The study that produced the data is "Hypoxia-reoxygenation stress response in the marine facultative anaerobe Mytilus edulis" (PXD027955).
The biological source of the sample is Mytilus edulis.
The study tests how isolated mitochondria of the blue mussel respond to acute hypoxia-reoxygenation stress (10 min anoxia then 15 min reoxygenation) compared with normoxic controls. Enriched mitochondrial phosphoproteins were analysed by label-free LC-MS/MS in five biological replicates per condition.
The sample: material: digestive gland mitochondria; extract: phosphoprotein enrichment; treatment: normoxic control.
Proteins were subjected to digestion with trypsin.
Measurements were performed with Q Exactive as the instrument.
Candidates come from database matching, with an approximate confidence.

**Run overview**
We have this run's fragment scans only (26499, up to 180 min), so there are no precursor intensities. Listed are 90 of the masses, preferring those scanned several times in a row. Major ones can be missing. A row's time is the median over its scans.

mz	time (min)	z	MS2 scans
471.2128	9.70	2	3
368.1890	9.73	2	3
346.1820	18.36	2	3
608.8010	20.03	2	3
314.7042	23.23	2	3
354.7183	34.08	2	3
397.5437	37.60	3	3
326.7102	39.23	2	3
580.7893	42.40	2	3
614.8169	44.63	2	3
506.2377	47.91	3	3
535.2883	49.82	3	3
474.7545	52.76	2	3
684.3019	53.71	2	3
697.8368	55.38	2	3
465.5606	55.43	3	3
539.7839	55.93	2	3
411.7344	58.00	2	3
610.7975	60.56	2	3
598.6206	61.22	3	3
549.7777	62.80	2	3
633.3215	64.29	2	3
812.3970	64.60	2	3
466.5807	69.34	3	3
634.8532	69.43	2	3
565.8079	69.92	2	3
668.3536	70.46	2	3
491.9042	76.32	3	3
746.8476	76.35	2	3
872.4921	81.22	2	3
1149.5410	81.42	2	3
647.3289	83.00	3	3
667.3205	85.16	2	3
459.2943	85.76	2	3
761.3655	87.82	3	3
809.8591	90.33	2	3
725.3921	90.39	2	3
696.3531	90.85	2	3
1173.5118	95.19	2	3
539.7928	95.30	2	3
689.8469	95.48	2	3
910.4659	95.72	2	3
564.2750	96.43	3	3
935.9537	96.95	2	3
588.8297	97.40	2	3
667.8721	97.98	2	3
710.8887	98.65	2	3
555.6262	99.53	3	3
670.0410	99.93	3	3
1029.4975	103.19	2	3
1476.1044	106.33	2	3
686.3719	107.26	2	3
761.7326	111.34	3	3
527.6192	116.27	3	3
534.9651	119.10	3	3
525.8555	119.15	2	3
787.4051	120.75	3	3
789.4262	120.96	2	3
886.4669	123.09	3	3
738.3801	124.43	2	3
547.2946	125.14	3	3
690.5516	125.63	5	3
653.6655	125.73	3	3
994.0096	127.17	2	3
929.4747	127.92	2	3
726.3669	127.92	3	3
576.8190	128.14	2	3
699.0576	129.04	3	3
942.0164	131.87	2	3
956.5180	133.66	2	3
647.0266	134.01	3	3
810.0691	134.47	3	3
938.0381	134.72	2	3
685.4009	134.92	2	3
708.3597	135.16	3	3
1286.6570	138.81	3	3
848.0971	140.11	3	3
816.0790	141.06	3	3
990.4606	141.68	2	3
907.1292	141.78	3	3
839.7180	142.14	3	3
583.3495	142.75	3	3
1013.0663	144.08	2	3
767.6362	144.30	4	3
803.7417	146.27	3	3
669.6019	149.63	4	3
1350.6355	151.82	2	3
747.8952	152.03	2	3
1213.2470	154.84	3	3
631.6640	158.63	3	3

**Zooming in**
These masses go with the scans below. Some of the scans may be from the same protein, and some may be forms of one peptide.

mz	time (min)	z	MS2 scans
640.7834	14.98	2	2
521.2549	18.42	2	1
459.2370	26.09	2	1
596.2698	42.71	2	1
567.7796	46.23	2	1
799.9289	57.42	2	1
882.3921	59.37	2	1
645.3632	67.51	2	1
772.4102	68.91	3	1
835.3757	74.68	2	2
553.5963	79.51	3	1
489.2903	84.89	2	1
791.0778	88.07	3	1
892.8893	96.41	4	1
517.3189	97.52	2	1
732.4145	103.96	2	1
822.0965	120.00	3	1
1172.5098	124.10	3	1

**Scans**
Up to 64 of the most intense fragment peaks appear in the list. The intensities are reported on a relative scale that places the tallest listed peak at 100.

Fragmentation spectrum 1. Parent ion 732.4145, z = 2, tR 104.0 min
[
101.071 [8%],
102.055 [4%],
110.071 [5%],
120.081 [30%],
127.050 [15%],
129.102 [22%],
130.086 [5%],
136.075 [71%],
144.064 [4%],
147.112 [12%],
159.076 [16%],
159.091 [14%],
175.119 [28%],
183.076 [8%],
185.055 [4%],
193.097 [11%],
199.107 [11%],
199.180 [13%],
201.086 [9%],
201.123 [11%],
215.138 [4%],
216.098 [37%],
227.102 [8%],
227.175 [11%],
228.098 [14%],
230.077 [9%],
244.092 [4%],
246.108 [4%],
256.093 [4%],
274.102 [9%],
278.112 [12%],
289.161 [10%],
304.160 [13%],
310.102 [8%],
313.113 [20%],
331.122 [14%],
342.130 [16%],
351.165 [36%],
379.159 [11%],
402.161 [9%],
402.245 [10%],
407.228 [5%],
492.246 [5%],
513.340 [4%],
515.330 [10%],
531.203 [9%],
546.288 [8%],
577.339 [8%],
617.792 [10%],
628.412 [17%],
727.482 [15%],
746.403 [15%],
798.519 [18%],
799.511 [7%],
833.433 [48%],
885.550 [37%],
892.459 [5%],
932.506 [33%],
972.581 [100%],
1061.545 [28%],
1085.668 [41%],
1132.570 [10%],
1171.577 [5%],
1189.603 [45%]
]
Proposed peptide: TGGYLSSAVLLINR (prob. 99%)
Source protein: DDAH (MEDL_20043, A0A8S3RFL5)
Labelled peaks: 136.075 (imm Y) | 159.076 (b2) | 175.119 (y1) | 199.180 (int LL-28) | 201.123 (int LS) | 216.098 (b3) | 227.175 (int LL) | 228.098 (int SSA-18) | 246.108 (int SSA) | 278.112 (int GGY) | 289.161 (y2) | 351.165 (a4) | 379.159 (b4) | 402.245 (y3) | 492.246 (b5) | 515.330 (y4) | 628.412 (y5) | 727.482 (y6) | 798.519 (y7) | 885.550 (y8) | 972.581 (y9) | 1085.668 (y10)

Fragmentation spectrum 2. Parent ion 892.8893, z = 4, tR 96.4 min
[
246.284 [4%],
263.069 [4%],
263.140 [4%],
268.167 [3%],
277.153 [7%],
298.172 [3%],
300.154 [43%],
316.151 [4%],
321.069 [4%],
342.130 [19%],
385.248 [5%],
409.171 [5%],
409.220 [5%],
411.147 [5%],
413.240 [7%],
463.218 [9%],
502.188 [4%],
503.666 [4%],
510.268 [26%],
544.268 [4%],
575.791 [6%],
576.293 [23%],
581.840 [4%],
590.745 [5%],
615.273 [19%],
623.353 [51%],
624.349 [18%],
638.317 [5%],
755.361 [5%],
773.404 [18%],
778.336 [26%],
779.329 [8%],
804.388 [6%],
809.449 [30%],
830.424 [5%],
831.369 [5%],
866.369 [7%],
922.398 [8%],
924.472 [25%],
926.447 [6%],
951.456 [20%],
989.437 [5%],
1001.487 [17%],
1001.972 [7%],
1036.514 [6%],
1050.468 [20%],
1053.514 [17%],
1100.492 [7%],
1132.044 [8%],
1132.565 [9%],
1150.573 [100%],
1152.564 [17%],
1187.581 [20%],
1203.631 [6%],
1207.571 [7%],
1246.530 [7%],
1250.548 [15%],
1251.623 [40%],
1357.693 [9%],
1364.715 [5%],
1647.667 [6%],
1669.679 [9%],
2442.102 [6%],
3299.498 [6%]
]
Proposed peptide: unidentified

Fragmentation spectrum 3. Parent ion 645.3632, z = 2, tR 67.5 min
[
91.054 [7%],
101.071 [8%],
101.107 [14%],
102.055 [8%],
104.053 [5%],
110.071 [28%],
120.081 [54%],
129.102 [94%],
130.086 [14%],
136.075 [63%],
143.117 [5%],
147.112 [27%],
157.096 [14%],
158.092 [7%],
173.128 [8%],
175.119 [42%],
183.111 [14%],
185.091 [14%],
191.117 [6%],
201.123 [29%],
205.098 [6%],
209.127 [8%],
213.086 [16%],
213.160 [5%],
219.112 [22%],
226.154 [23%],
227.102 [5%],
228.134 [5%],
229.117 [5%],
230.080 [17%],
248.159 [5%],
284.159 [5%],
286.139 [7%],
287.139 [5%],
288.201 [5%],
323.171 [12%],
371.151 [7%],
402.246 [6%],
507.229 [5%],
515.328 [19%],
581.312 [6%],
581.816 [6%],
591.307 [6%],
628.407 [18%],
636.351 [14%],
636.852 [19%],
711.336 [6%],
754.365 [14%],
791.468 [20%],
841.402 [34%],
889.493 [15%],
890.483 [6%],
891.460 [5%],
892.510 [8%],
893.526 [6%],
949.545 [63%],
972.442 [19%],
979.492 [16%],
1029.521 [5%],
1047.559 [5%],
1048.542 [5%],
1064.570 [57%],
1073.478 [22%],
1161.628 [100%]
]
Proposed peptide: KPDGTYIINLR (prob. 99%)
Source protein: Small ribosomal subunit protein uS2 (MEDL_14348, A0A8S3QVR3)
Labelled peaks: 101.107 (a1) | 136.075 (imm Y) | 158.092 (y1-17) | 175.119 (y1) | 185.091 (int PD-28) | 209.127 (b2-17) | 213.086 (int PD) | 226.154 (b2) | 228.134 (int IN) | 288.201 (y2) | 323.171 (b3-18) | 402.246 (y3) | 515.328 (y4) | 581.312 (y10^2+) | 581.816 (y10^2+ M+1) | 628.407 (y5) | 636.351 (parent-18^2+) | 636.852 (parent-17^2+) | 791.468 (y6) | 892.510 (y7) | 949.545 (y8) | 1047.559 (y9-17) | 1064.570 (y9) | 1161.628 (y10)

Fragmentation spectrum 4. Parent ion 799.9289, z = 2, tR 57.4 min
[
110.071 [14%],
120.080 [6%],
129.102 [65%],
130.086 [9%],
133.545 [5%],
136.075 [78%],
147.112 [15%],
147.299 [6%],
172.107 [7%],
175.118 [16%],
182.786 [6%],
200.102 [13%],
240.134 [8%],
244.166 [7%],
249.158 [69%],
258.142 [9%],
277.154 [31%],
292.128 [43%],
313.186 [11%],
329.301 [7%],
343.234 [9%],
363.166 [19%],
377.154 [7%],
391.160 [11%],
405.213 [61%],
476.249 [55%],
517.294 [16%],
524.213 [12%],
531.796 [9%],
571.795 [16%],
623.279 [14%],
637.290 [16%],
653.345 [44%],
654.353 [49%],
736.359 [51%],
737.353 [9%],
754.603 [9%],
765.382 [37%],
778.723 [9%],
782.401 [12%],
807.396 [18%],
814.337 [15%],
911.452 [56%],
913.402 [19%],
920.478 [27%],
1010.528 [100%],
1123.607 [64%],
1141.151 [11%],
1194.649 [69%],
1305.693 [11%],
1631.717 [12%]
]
Proposed peptide: LYQAIVEQHEIQK (prob. 99%)
Source protein: H5p (J9QWJ4)
Labelled peaks: 110.071 (imm H) | 129.102 (y1-18) | 130.086 (y1-17) | 136.075 (imm Y) | 147.112 (y1) | 172.107 (int QA-28) | 200.102 (int QA) | 249.158 (a2) | 258.142 (y2-17) | 277.154 (b2) | 292.128 (int YQ) | 313.186 (int QAI) | 363.166 (int YQA) | 405.213 (b3) | 476.249 (b4) | 517.294 (y4) | 653.345 (y11-17^2+) | 654.353 (y5) | 765.382 (y6-17) | 782.401 (y6) | 911.452 (y7) | 1010.528 (y8) | 1123.607 (y9) | 1194.649 (y10) | 1305.693 (y11-17)

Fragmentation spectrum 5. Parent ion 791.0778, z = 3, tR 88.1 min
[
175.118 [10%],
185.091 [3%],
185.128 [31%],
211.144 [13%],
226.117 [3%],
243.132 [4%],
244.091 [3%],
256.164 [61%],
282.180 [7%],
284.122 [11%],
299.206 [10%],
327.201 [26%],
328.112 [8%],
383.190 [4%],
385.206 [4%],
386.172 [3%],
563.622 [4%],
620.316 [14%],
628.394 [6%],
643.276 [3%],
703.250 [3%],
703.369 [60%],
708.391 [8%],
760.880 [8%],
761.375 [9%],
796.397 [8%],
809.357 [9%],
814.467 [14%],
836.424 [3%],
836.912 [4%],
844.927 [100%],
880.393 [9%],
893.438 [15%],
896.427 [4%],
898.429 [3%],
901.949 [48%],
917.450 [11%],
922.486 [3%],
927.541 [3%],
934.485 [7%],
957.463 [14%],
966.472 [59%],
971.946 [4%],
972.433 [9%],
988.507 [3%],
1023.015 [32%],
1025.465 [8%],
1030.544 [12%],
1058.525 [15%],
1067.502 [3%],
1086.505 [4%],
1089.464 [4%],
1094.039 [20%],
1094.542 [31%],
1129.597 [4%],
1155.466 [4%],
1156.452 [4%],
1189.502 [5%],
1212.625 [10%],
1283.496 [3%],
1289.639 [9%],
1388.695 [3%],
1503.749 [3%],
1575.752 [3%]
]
Proposed peptide: AIAAIENPADVC[Carbamidomethyl]VISARPYGQR (prob. 99%)
Source protein: Small ribosomal subunit protein uS2 (MEDL_14348, A0A8S3QVR3)
Labelled peaks: 175.118 (y1) | 185.128 (b2) | 243.132 (int IE) | 244.091 (int EN) | 256.164 (b3) | 284.122 (int PAD) | 299.206 (a4) | 327.201 (b4) | 383.190 (int PADV) | 385.206 (int AAIE) | 620.316 (y5) | 703.369 (y12^2+) | 760.880 (y13^2+) | 761.375 (y13^2+ M+1) | 796.397 (y14^2+) | 836.424 (y15-17^2+) | 844.927 (y15^2+) | 893.438 (y16-17^2+) | 901.949 (y16^2+) | 917.450 (y8-17) | 934.485 (y8) | 957.463 (y17-18^2+) | 966.472 (b10) | 1023.015 (y18^2+) | 1030.544 (y9-17) | 1058.525 (y19^2+) | 1094.039 (y20^2+) | 1094.542 (y20^2+ M+1) | 1129.597 (y10-17) | 1289.639 (y11-17) | 1388.695 (y12-17) | 1503.749 (y13-17)

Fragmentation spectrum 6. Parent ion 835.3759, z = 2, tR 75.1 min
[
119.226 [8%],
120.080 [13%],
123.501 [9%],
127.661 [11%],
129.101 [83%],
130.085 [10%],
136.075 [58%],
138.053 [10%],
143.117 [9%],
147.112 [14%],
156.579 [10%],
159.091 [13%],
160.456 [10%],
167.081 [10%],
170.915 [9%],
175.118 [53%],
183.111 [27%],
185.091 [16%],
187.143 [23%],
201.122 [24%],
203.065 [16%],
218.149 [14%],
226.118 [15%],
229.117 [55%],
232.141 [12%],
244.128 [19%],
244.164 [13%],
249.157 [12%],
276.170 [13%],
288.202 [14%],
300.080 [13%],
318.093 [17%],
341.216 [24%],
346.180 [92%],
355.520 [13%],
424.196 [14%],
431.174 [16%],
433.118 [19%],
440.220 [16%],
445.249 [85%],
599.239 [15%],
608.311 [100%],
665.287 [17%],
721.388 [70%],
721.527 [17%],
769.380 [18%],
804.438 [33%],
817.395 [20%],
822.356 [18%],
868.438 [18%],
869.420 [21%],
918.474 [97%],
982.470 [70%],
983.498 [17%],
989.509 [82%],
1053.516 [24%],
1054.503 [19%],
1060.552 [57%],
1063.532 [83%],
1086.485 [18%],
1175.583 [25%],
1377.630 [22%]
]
Proposed peptide: LDSDDAANM[Oxidation]LYVNGR (prob. 99%)
Source protein: DDAH (MEDL_20043, A0A8S3RFL5)
Labelled peaks: 136.075 (imm Y) | 175.118 (y1) | 201.122 (a2) | 229.117 (b2) | 232.141 (y2) | 300.080 (int DSD-18) | 318.093 (int DSD) | 346.180 (y3) | 431.174 (b4) | 433.118 (int DSDD) | 445.249 (y4) | 608.311 (y5) | 721.388 (y6) | 918.474 (y8-64) | 982.470 (y8) | 989.509 (y9-64) | 1053.516 (y9) | 1060.552 (y10-64) | 1377.630 (y13-64)

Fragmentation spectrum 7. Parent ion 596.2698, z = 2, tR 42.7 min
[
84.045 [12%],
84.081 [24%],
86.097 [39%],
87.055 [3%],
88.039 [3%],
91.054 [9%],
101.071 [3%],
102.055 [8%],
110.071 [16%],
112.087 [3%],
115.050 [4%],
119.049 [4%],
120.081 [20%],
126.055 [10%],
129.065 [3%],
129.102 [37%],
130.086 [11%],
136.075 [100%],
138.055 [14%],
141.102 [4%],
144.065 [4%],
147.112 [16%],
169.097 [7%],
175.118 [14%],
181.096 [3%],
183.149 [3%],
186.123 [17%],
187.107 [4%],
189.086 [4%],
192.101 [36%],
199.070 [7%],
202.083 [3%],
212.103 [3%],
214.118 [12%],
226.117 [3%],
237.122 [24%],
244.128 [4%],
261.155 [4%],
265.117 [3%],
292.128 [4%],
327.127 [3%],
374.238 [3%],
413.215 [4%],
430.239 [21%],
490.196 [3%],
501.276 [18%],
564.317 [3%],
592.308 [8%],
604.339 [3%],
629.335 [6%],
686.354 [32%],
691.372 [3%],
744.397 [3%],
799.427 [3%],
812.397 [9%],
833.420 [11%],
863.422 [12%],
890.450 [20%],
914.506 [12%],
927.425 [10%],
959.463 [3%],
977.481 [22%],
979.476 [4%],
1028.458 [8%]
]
Proposed peptide: YTDGYAM[Oxidation]INK (prob. 99%)
Source protein: VWFA domain-containing protein (MEDL_12245, A0A8S3QLE4)
Labelled peaks: 84.081 (imm K-17) | 86.097 (imm L/I) | 87.055 (imm N) | 88.039 (imm D) | 129.102 (y1-18) | 130.086 (y1-17) | 136.075 (imm Y) | 147.112 (y1) | 237.122 (a2) | 244.128 (y2-17) | 261.155 (y2) | 265.117 (b2) | 292.128 (int GYA) | 374.238 (y3) | 592.308 (y5) | 691.372 (y6-64) | 812.397 (y7) | 863.422 (y8-64) | 927.425 (y8) | 1028.458 (y9)

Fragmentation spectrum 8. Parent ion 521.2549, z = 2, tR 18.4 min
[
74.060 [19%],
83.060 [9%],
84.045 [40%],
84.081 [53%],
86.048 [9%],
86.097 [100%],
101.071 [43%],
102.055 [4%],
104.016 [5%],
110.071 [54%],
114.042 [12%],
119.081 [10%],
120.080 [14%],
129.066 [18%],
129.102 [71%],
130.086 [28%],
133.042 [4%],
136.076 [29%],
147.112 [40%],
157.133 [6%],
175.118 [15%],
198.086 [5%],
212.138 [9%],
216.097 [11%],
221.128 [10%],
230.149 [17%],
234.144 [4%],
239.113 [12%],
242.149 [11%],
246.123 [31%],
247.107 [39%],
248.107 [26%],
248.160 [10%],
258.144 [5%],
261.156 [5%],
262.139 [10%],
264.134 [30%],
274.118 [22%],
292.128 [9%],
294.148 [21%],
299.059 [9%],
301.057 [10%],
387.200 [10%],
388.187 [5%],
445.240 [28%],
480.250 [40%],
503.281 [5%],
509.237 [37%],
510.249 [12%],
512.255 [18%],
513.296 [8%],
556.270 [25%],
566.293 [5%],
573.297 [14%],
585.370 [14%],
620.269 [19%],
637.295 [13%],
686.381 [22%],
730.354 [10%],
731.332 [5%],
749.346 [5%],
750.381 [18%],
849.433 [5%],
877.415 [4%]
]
Proposed peptide: QYLQSQM[Oxidation]K (prob. 99%)
Source protein: DDAH (MEDL_20043, A0A8S3RFL5)
Labelled peaks: 84.045 (imm Q-17) | 84.081 (imm K-17) | 86.097 (imm L/I) | 101.071 (a1) | 129.102 (y1-18) | 130.086 (y1-17) | 136.076 (imm Y) | 147.112 (y1) | 230.149 (y2-64) | 264.134 (a2) | 274.118 (b2-18) | 292.128 (b2) | 294.148 (y2) | 387.200 (b3-18) | 388.187 (b3-17) | 445.240 (y4-64) | 509.237 (y4) | 573.297 (y5-64) | 620.269 (y5-17) | 637.295 (y5) | 686.381 (y6-64) | 730.354 (b6-18) | 731.332 (b6-17) | 750.381 (y6)

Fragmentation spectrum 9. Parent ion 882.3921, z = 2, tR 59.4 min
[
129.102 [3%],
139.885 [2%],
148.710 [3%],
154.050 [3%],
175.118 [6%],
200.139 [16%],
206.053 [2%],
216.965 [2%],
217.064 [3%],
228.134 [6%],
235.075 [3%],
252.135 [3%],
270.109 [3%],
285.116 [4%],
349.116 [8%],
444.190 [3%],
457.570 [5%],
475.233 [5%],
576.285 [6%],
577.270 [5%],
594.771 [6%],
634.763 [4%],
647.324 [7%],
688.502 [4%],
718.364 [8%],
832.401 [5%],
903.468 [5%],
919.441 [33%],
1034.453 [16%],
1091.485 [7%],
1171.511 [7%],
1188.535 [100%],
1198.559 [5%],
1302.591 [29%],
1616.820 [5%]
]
Proposed peptide: NLSM[Oxidation]NPGDSNAATNWR (prob. 99%)
Source protein: Vinculin (MEDL_36897, A0A8S3SQS6)
Labelled peaks: 175.118 (y1) | 200.139 (a2) | 217.064 (int SM[Oxidation]-18) | 228.134 (b2) | 235.075 (int SM[Oxidation]) | 270.109 (int PGD) | 349.116 (int SM[Oxidation]N) | 444.190 (b4-18) | 475.233 (y3) | 576.285 (y4) | 594.771 (y11^2+) | 647.324 (y5) | 718.364 (y6) | 832.401 (y7) | 919.441 (y8) | 1034.453 (y9) | 1091.485 (y10) | 1171.511 (y11-17) | 1188.535 (y11) | 1302.591 (y12)

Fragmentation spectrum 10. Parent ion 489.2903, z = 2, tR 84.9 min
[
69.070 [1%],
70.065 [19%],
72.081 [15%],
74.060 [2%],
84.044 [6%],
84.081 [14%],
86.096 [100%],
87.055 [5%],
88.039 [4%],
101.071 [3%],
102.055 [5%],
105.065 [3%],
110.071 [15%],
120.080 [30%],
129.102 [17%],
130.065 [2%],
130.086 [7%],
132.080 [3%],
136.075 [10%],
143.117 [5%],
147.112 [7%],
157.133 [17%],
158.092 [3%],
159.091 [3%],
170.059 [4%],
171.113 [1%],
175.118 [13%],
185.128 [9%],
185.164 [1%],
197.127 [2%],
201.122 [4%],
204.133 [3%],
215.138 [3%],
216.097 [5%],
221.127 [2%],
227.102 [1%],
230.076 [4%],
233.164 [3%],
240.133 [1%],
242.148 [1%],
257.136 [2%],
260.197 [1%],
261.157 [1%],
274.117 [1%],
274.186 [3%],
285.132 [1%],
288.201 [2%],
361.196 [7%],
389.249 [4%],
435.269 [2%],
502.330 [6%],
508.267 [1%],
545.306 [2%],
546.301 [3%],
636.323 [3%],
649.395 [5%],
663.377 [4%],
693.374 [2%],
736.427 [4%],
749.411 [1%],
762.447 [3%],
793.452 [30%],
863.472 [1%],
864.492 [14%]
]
Proposed peptide: LAGSFLTLR (prob. 99%)
Source protein: TIM17 (MEDL_19504, A0A8S3R8W3)
Labelled peaks: 74.060 (imm T) | 86.096 (imm L/I) | 120.080 (imm F) | 157.133 (a2) | 158.092 (y1-17) | 175.118 (y1) | 185.128 (b2) | 197.127 (int LT-18) | 215.138 (int LT) | 216.097 (int AGS) | 233.164 (int FL-28) | 242.148 (b3) | 261.157 (int FL) | 288.201 (y2) | 389.249 (y3) | 502.330 (y4) | 649.395 (y5) | 736.427 (y6) | 793.452 (y7) | 864.492 (y8)

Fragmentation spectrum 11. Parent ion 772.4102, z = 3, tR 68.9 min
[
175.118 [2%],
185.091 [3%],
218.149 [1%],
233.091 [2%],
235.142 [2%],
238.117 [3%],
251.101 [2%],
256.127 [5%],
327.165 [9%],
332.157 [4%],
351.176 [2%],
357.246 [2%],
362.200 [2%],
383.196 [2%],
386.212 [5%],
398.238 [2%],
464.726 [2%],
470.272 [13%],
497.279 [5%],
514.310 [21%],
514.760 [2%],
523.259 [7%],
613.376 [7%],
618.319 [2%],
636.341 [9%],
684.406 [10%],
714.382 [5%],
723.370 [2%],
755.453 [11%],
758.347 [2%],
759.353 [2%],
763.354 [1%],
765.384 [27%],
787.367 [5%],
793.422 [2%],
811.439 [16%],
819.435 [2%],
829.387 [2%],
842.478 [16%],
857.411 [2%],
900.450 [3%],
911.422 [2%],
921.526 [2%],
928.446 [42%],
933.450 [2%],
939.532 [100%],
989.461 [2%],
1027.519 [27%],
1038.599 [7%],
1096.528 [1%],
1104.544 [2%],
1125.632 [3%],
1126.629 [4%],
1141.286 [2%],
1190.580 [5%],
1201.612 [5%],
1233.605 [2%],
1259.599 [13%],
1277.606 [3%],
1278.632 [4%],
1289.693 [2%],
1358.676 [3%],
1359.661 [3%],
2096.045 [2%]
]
Proposed peptide: AVSHQLEYVYSVPSAAVPNRK (prob. 99%)
Source protein: H5p (J9QWJ4)
Labelled peaks: 185.091 (int PS) | 233.091 (int YS-18) | 238.117 (int PSA-18) | 251.101 (int YS) | 256.127 (int PSA) | 327.165 (int PSAA) | 383.196 (b7^2+) | 464.726 (b8^2+) | 470.272 (y9^2+) | 497.279 (y4-17) | 514.310 (y4) | 523.259 (b5) | 613.376 (y5) | 636.341 (b6) | 684.406 (y6) | 755.453 (y7) | 765.384 (b7) | 842.478 (y8) | 900.450 (a8) | 911.422 (b8-17) | 921.526 (y9-18) | 928.446 (b8) | 939.532 (y9) | 1027.519 (b9) | 1038.599 (y10) | 1125.632 (y11) | 1190.580 (b10) | 1259.599 (b11-18) | 1277.606 (b11) | 1358.676 (b12-18) | 1359.661 (b12-17)

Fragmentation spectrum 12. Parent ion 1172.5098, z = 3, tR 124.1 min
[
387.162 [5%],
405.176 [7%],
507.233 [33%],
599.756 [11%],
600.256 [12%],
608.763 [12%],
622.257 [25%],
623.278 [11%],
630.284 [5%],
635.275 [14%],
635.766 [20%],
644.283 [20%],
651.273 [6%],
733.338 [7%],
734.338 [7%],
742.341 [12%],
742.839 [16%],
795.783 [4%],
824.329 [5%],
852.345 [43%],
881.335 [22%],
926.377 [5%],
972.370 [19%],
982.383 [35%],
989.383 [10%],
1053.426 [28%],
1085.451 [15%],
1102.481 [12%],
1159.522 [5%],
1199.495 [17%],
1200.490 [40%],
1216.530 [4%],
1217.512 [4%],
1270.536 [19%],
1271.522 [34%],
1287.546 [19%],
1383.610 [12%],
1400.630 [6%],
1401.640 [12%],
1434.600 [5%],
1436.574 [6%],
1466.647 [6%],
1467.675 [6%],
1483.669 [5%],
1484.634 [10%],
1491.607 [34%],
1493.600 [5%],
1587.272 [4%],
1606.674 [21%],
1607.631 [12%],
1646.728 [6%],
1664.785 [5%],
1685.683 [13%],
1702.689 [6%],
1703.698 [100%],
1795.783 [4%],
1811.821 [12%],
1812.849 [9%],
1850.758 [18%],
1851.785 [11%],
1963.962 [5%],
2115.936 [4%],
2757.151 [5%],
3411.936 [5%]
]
Proposed peptide: none found

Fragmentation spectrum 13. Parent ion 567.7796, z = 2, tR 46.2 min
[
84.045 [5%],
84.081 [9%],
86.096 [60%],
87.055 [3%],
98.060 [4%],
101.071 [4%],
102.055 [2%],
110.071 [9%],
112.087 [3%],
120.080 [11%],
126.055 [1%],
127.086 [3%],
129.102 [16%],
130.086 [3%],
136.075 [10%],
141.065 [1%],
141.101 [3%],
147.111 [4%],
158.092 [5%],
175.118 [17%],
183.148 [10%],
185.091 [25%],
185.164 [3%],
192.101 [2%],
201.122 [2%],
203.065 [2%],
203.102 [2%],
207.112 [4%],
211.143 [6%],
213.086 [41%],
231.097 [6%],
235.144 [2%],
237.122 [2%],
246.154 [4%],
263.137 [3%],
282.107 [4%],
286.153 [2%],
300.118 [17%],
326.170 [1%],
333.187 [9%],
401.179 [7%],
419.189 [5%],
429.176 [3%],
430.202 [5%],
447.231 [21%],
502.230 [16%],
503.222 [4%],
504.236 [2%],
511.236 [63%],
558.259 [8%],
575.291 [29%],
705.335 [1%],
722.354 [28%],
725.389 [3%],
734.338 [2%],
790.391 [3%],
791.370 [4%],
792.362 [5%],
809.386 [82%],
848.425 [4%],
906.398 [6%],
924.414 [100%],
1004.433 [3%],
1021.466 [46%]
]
Proposed peptide: IPDSFQNSAR (prob. 99%)
Source protein: DDAH (MEDL_20043, A0A8S3RFL5)
Labelled peaks: 84.045 (imm Q-17) | 86.096 (imm L/I) | 87.055 (imm N) | 101.071 (imm Q) | 112.087 (imm R-17) | 120.080 (imm F) | 158.092 (y1-17) | 175.118 (y1) | 183.148 (a2) | 185.091 (int PD-28) | 203.065 (int DS) | 211.143 (b2) | 213.086 (int PD) | 246.154 (y2) | 282.107 (int PDS-18) | 300.118 (int PDS) | 326.170 (b3) | 333.187 (y3) | 401.179 (int QNSA) | 430.202 (y4-17) | 447.231 (y4) | 502.230 (y9-18^2+) | 511.236 (y9^2+) | 558.259 (y5-17) | 575.291 (y5) | 705.335 (y6-17) | 722.354 (y6) | 791.370 (y7-18) | 792.362 (y7-17) | 809.386 (y7) | 906.398 (y8-18) | 924.414 (y8) | 1004.433 (y9-17) | 1021.466 (y9)

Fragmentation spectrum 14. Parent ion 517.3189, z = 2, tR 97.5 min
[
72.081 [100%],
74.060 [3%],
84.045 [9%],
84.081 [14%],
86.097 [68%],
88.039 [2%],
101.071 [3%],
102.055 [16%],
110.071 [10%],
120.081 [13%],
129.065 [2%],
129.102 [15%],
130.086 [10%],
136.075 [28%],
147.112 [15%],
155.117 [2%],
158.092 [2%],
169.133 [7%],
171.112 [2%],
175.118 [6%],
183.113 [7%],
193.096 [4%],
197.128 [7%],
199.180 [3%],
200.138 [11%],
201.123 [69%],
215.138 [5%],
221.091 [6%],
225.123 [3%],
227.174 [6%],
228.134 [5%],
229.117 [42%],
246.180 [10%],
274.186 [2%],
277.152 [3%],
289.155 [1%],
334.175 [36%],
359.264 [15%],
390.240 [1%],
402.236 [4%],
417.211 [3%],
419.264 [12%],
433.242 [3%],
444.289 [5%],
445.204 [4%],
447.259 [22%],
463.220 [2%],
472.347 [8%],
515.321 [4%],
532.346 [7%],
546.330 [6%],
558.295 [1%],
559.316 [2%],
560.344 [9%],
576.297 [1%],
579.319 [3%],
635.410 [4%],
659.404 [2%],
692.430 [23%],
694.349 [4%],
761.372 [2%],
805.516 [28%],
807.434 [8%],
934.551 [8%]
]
Proposed peptide: VELGYLLVK (prob. 99%)
Source protein: H5p (J9QWJ4)
Labelled peaks: 72.081 (imm V) | 84.045 (imm E-18) | 84.081 (imm K-17) | 86.097 (imm L/I) | 102.055 (imm E) | 129.102 (y1-18) | 130.086 (y1-17) | 136.075 (imm Y) | 147.112 (y1) | 171.112 (int LG) | 193.096 (int GY-28) | 199.180 (int LL-28) | 201.123 (a2) | 221.091 (int GY) | 227.174 (int LL) | 229.117 (b2) | 246.180 (y2) | 277.152 (int YL) | 334.175 (int LGY) | 359.264 (y3) | 390.240 (int YLL) | 447.259 (int LGYL) | 463.220 (int ELGY) | 472.347 (y4) | 635.410 (y5) | 692.430 (y6) | 805.516 (y7) | 934.551 (y8)

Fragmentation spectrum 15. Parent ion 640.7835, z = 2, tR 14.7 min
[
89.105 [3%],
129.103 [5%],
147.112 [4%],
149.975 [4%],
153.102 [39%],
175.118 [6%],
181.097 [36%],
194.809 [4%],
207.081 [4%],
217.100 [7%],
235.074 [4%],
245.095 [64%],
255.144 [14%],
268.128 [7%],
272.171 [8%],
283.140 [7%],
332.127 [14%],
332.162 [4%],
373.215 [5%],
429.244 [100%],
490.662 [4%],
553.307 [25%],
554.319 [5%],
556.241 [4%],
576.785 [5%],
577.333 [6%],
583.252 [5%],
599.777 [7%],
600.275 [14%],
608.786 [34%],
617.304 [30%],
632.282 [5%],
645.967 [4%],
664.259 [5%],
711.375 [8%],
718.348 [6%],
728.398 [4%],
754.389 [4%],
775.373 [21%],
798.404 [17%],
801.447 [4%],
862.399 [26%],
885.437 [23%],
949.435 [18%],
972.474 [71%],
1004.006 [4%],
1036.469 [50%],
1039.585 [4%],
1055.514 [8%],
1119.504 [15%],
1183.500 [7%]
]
Proposed peptide: none found

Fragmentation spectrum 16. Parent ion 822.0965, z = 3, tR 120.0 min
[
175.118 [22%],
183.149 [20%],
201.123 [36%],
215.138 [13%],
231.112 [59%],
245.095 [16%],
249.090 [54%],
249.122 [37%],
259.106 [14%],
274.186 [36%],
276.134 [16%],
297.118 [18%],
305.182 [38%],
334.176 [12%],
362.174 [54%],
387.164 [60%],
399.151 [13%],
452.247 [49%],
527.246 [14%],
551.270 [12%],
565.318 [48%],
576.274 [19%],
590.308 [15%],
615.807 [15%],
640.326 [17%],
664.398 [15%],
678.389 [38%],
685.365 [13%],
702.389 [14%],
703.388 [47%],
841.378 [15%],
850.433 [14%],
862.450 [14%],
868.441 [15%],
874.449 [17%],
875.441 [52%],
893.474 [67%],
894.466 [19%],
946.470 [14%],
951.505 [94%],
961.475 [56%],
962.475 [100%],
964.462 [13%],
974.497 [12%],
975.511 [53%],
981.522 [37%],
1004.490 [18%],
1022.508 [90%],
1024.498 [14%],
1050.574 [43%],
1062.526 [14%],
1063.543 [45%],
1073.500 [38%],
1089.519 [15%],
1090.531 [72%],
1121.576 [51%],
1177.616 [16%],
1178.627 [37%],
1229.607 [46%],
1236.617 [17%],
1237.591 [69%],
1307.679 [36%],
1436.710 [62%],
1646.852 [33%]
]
Proposed peptide: M[Oxidation]TIVEIKDPDAIVEGGDVLFTGK with an M+1 precursor (prob. 90%)
Source protein: DDAH (MEDL_20043, A0A8S3RFL5)
Labelled peaks: 249.090 (b2) | 305.182 (y3) | 334.176 (a3) | 362.174 (b3) | 399.151 (int DPDA) | 452.247 (y4) | 664.398 (y6) | 685.365 (b6-18) | 893.474 (y9) | 1004.490 (y10-18) | 1022.508 (y10) | 1121.576 (y11) | 1229.607 (b11)

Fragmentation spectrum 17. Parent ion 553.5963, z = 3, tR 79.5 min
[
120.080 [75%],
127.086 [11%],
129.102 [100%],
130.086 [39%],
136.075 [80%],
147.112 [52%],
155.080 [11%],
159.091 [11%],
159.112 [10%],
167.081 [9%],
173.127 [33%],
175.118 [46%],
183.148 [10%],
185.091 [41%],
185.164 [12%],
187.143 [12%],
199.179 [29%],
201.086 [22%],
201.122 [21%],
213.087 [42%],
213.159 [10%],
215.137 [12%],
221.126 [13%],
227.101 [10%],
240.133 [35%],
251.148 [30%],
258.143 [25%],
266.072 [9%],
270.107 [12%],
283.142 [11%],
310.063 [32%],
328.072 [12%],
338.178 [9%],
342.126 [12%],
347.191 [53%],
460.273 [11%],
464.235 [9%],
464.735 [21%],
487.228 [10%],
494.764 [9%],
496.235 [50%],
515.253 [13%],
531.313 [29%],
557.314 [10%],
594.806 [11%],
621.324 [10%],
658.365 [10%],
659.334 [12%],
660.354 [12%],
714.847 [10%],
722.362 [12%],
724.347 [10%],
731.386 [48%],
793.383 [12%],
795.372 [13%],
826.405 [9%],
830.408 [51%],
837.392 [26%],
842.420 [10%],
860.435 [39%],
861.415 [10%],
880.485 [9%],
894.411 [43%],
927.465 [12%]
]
Proposed peptide: DPEEAEKEAEAIAEK (prob. 99%)
Source protein: Small ribosomal subunit protein uS2 (MEDL_14348, A0A8S3QVR3)
Labelled peaks: 129.102 (y1-18) | 130.086 (y1-17) | 147.112 (y1) | 185.091 (a2) | 213.087 (b2) | 258.143 (y2-18) | 342.126 (b3) | 347.191 (y3) | 460.273 (y4) | 494.764 (y9^2+) | 515.253 (y14^3+) | 531.313 (y5) | 594.806 (y11^2+) | 659.334 (y12^2+) | 660.354 (y6) | 714.847 (y13-18^2+) | 731.386 (y7) | 842.420 (y8-18) | 860.435 (y8)

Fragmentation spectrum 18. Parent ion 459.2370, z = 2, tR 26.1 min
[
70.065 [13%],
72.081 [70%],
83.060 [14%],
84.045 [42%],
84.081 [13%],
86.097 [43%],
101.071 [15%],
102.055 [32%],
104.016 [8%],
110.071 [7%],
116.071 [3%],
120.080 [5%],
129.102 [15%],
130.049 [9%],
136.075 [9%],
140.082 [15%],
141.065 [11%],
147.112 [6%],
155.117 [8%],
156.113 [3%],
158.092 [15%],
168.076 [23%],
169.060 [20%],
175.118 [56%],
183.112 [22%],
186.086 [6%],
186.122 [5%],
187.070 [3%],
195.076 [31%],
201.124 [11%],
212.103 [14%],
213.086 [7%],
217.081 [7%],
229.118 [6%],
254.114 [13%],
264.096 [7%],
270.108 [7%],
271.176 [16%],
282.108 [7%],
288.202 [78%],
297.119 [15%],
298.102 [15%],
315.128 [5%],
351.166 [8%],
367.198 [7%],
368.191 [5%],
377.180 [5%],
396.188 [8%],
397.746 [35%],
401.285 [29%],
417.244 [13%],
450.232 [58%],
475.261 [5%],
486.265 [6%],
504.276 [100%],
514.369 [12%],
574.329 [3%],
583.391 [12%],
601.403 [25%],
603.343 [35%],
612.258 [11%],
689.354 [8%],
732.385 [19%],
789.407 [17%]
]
Proposed peptide: QGEVSEIR (prob. 99%)
Source protein: DDAH (MEDL_20043, A0A8S3RFL5)
Labelled peaks: 72.081 (imm V) | 84.045 (imm E-18) | 86.097 (imm L/I) | 101.071 (a1) | 102.055 (imm E) | 158.092 (a2) | 168.076 (b2-18) | 169.060 (b2-17) | 175.118 (y1) | 186.086 (b2) | 187.070 (int GE) | 201.124 (int EV-28) | 217.081 (int SE) | 229.118 (int EV) | 271.176 (y2-17) | 288.202 (y2) | 297.119 (b3-18) | 298.102 (b3-17) | 315.128 (b3) | 396.188 (b4-18) | 417.244 (y3) | 450.232 (parent-18^2+) | 486.265 (y4-18) | 504.276 (y4) | 603.343 (y5) | 612.258 (b6-18) | 732.385 (y6) | 789.407 (y7)

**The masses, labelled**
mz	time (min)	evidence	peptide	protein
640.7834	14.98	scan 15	unknown	-
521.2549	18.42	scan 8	QYLQSQM[Oxidation]K	DDAH (A0A8S3RFL5)
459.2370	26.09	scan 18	QGEVSEIR	DDAH (A0A8S3RFL5)
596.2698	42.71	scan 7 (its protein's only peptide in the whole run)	YTDGYAM[Oxidation]INK	VWFA domain-containing protein (A0A8S3QLE4) (rests on one peptide)
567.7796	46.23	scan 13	IPDSFQNSAR	DDAH (A0A8S3RFL5)
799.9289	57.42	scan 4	LYQAIVEQHEIQK	H5p (J9QWJ4)
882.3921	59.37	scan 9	NLSM[Oxidation]NPGDSNAATNWR	Vinculin (A0A8S3SQS6)
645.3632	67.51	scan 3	KPDGTYIINLR	Small ribosomal subunit protein uS2 (A0A8S3QVR3)
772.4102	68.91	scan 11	AVSHQLEYVYSVPSAAVPNRK	H5p (J9QWJ4)
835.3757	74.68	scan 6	LDSDDAANM[Oxidation]LYVNGR	DDAH (A0A8S3RFL5)
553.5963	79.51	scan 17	DPEEAEKEAEAIAEK	Small ribosomal subunit protein uS2 (A0A8S3QVR3)
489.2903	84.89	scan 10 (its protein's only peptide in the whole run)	LAGSFLTLR	TIM17 (A0A8S3R8W3) (rests on one peptide)
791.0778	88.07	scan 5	AIAAIENPADVC[Carbamidomethyl]VISARPYGQR	Small ribosomal subunit protein uS2 (A0A8S3QVR3)
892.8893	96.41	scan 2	unknown	-
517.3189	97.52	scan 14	VELGYLLVK	H5p (J9QWJ4)
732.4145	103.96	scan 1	TGGYLSSAVLLINR	DDAH (A0A8S3RFL5)
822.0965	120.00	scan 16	M[Oxidation]TIVEIKDPDAIVEGGDVLFTGK with an M+1 precursor	DDAH (A0A8S3RFL5)
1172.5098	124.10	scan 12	unknown	-

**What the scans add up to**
- Scans 1, 6, 8, 13, 16 and 18: 6 peptides of DDAH (MEDL_20043, A0A8S3RFL5). These scans cover residues 20-29, 97-135, 215-229 and 265-278 of its 303 residues.
- Scans 3, 5 and 17: 3 peptides of Small ribosomal subunit protein uS2 (MEDL_14348, A0A8S3QVR3). These scans cover residues 9-19, 31-52 and 173-187 of its 273 residues.
- Scans 4, 11 and 14: 3 peptides of H5p (J9QWJ4). These scans cover residues 49-69, 87-99 and 133-141 of its 357 residues.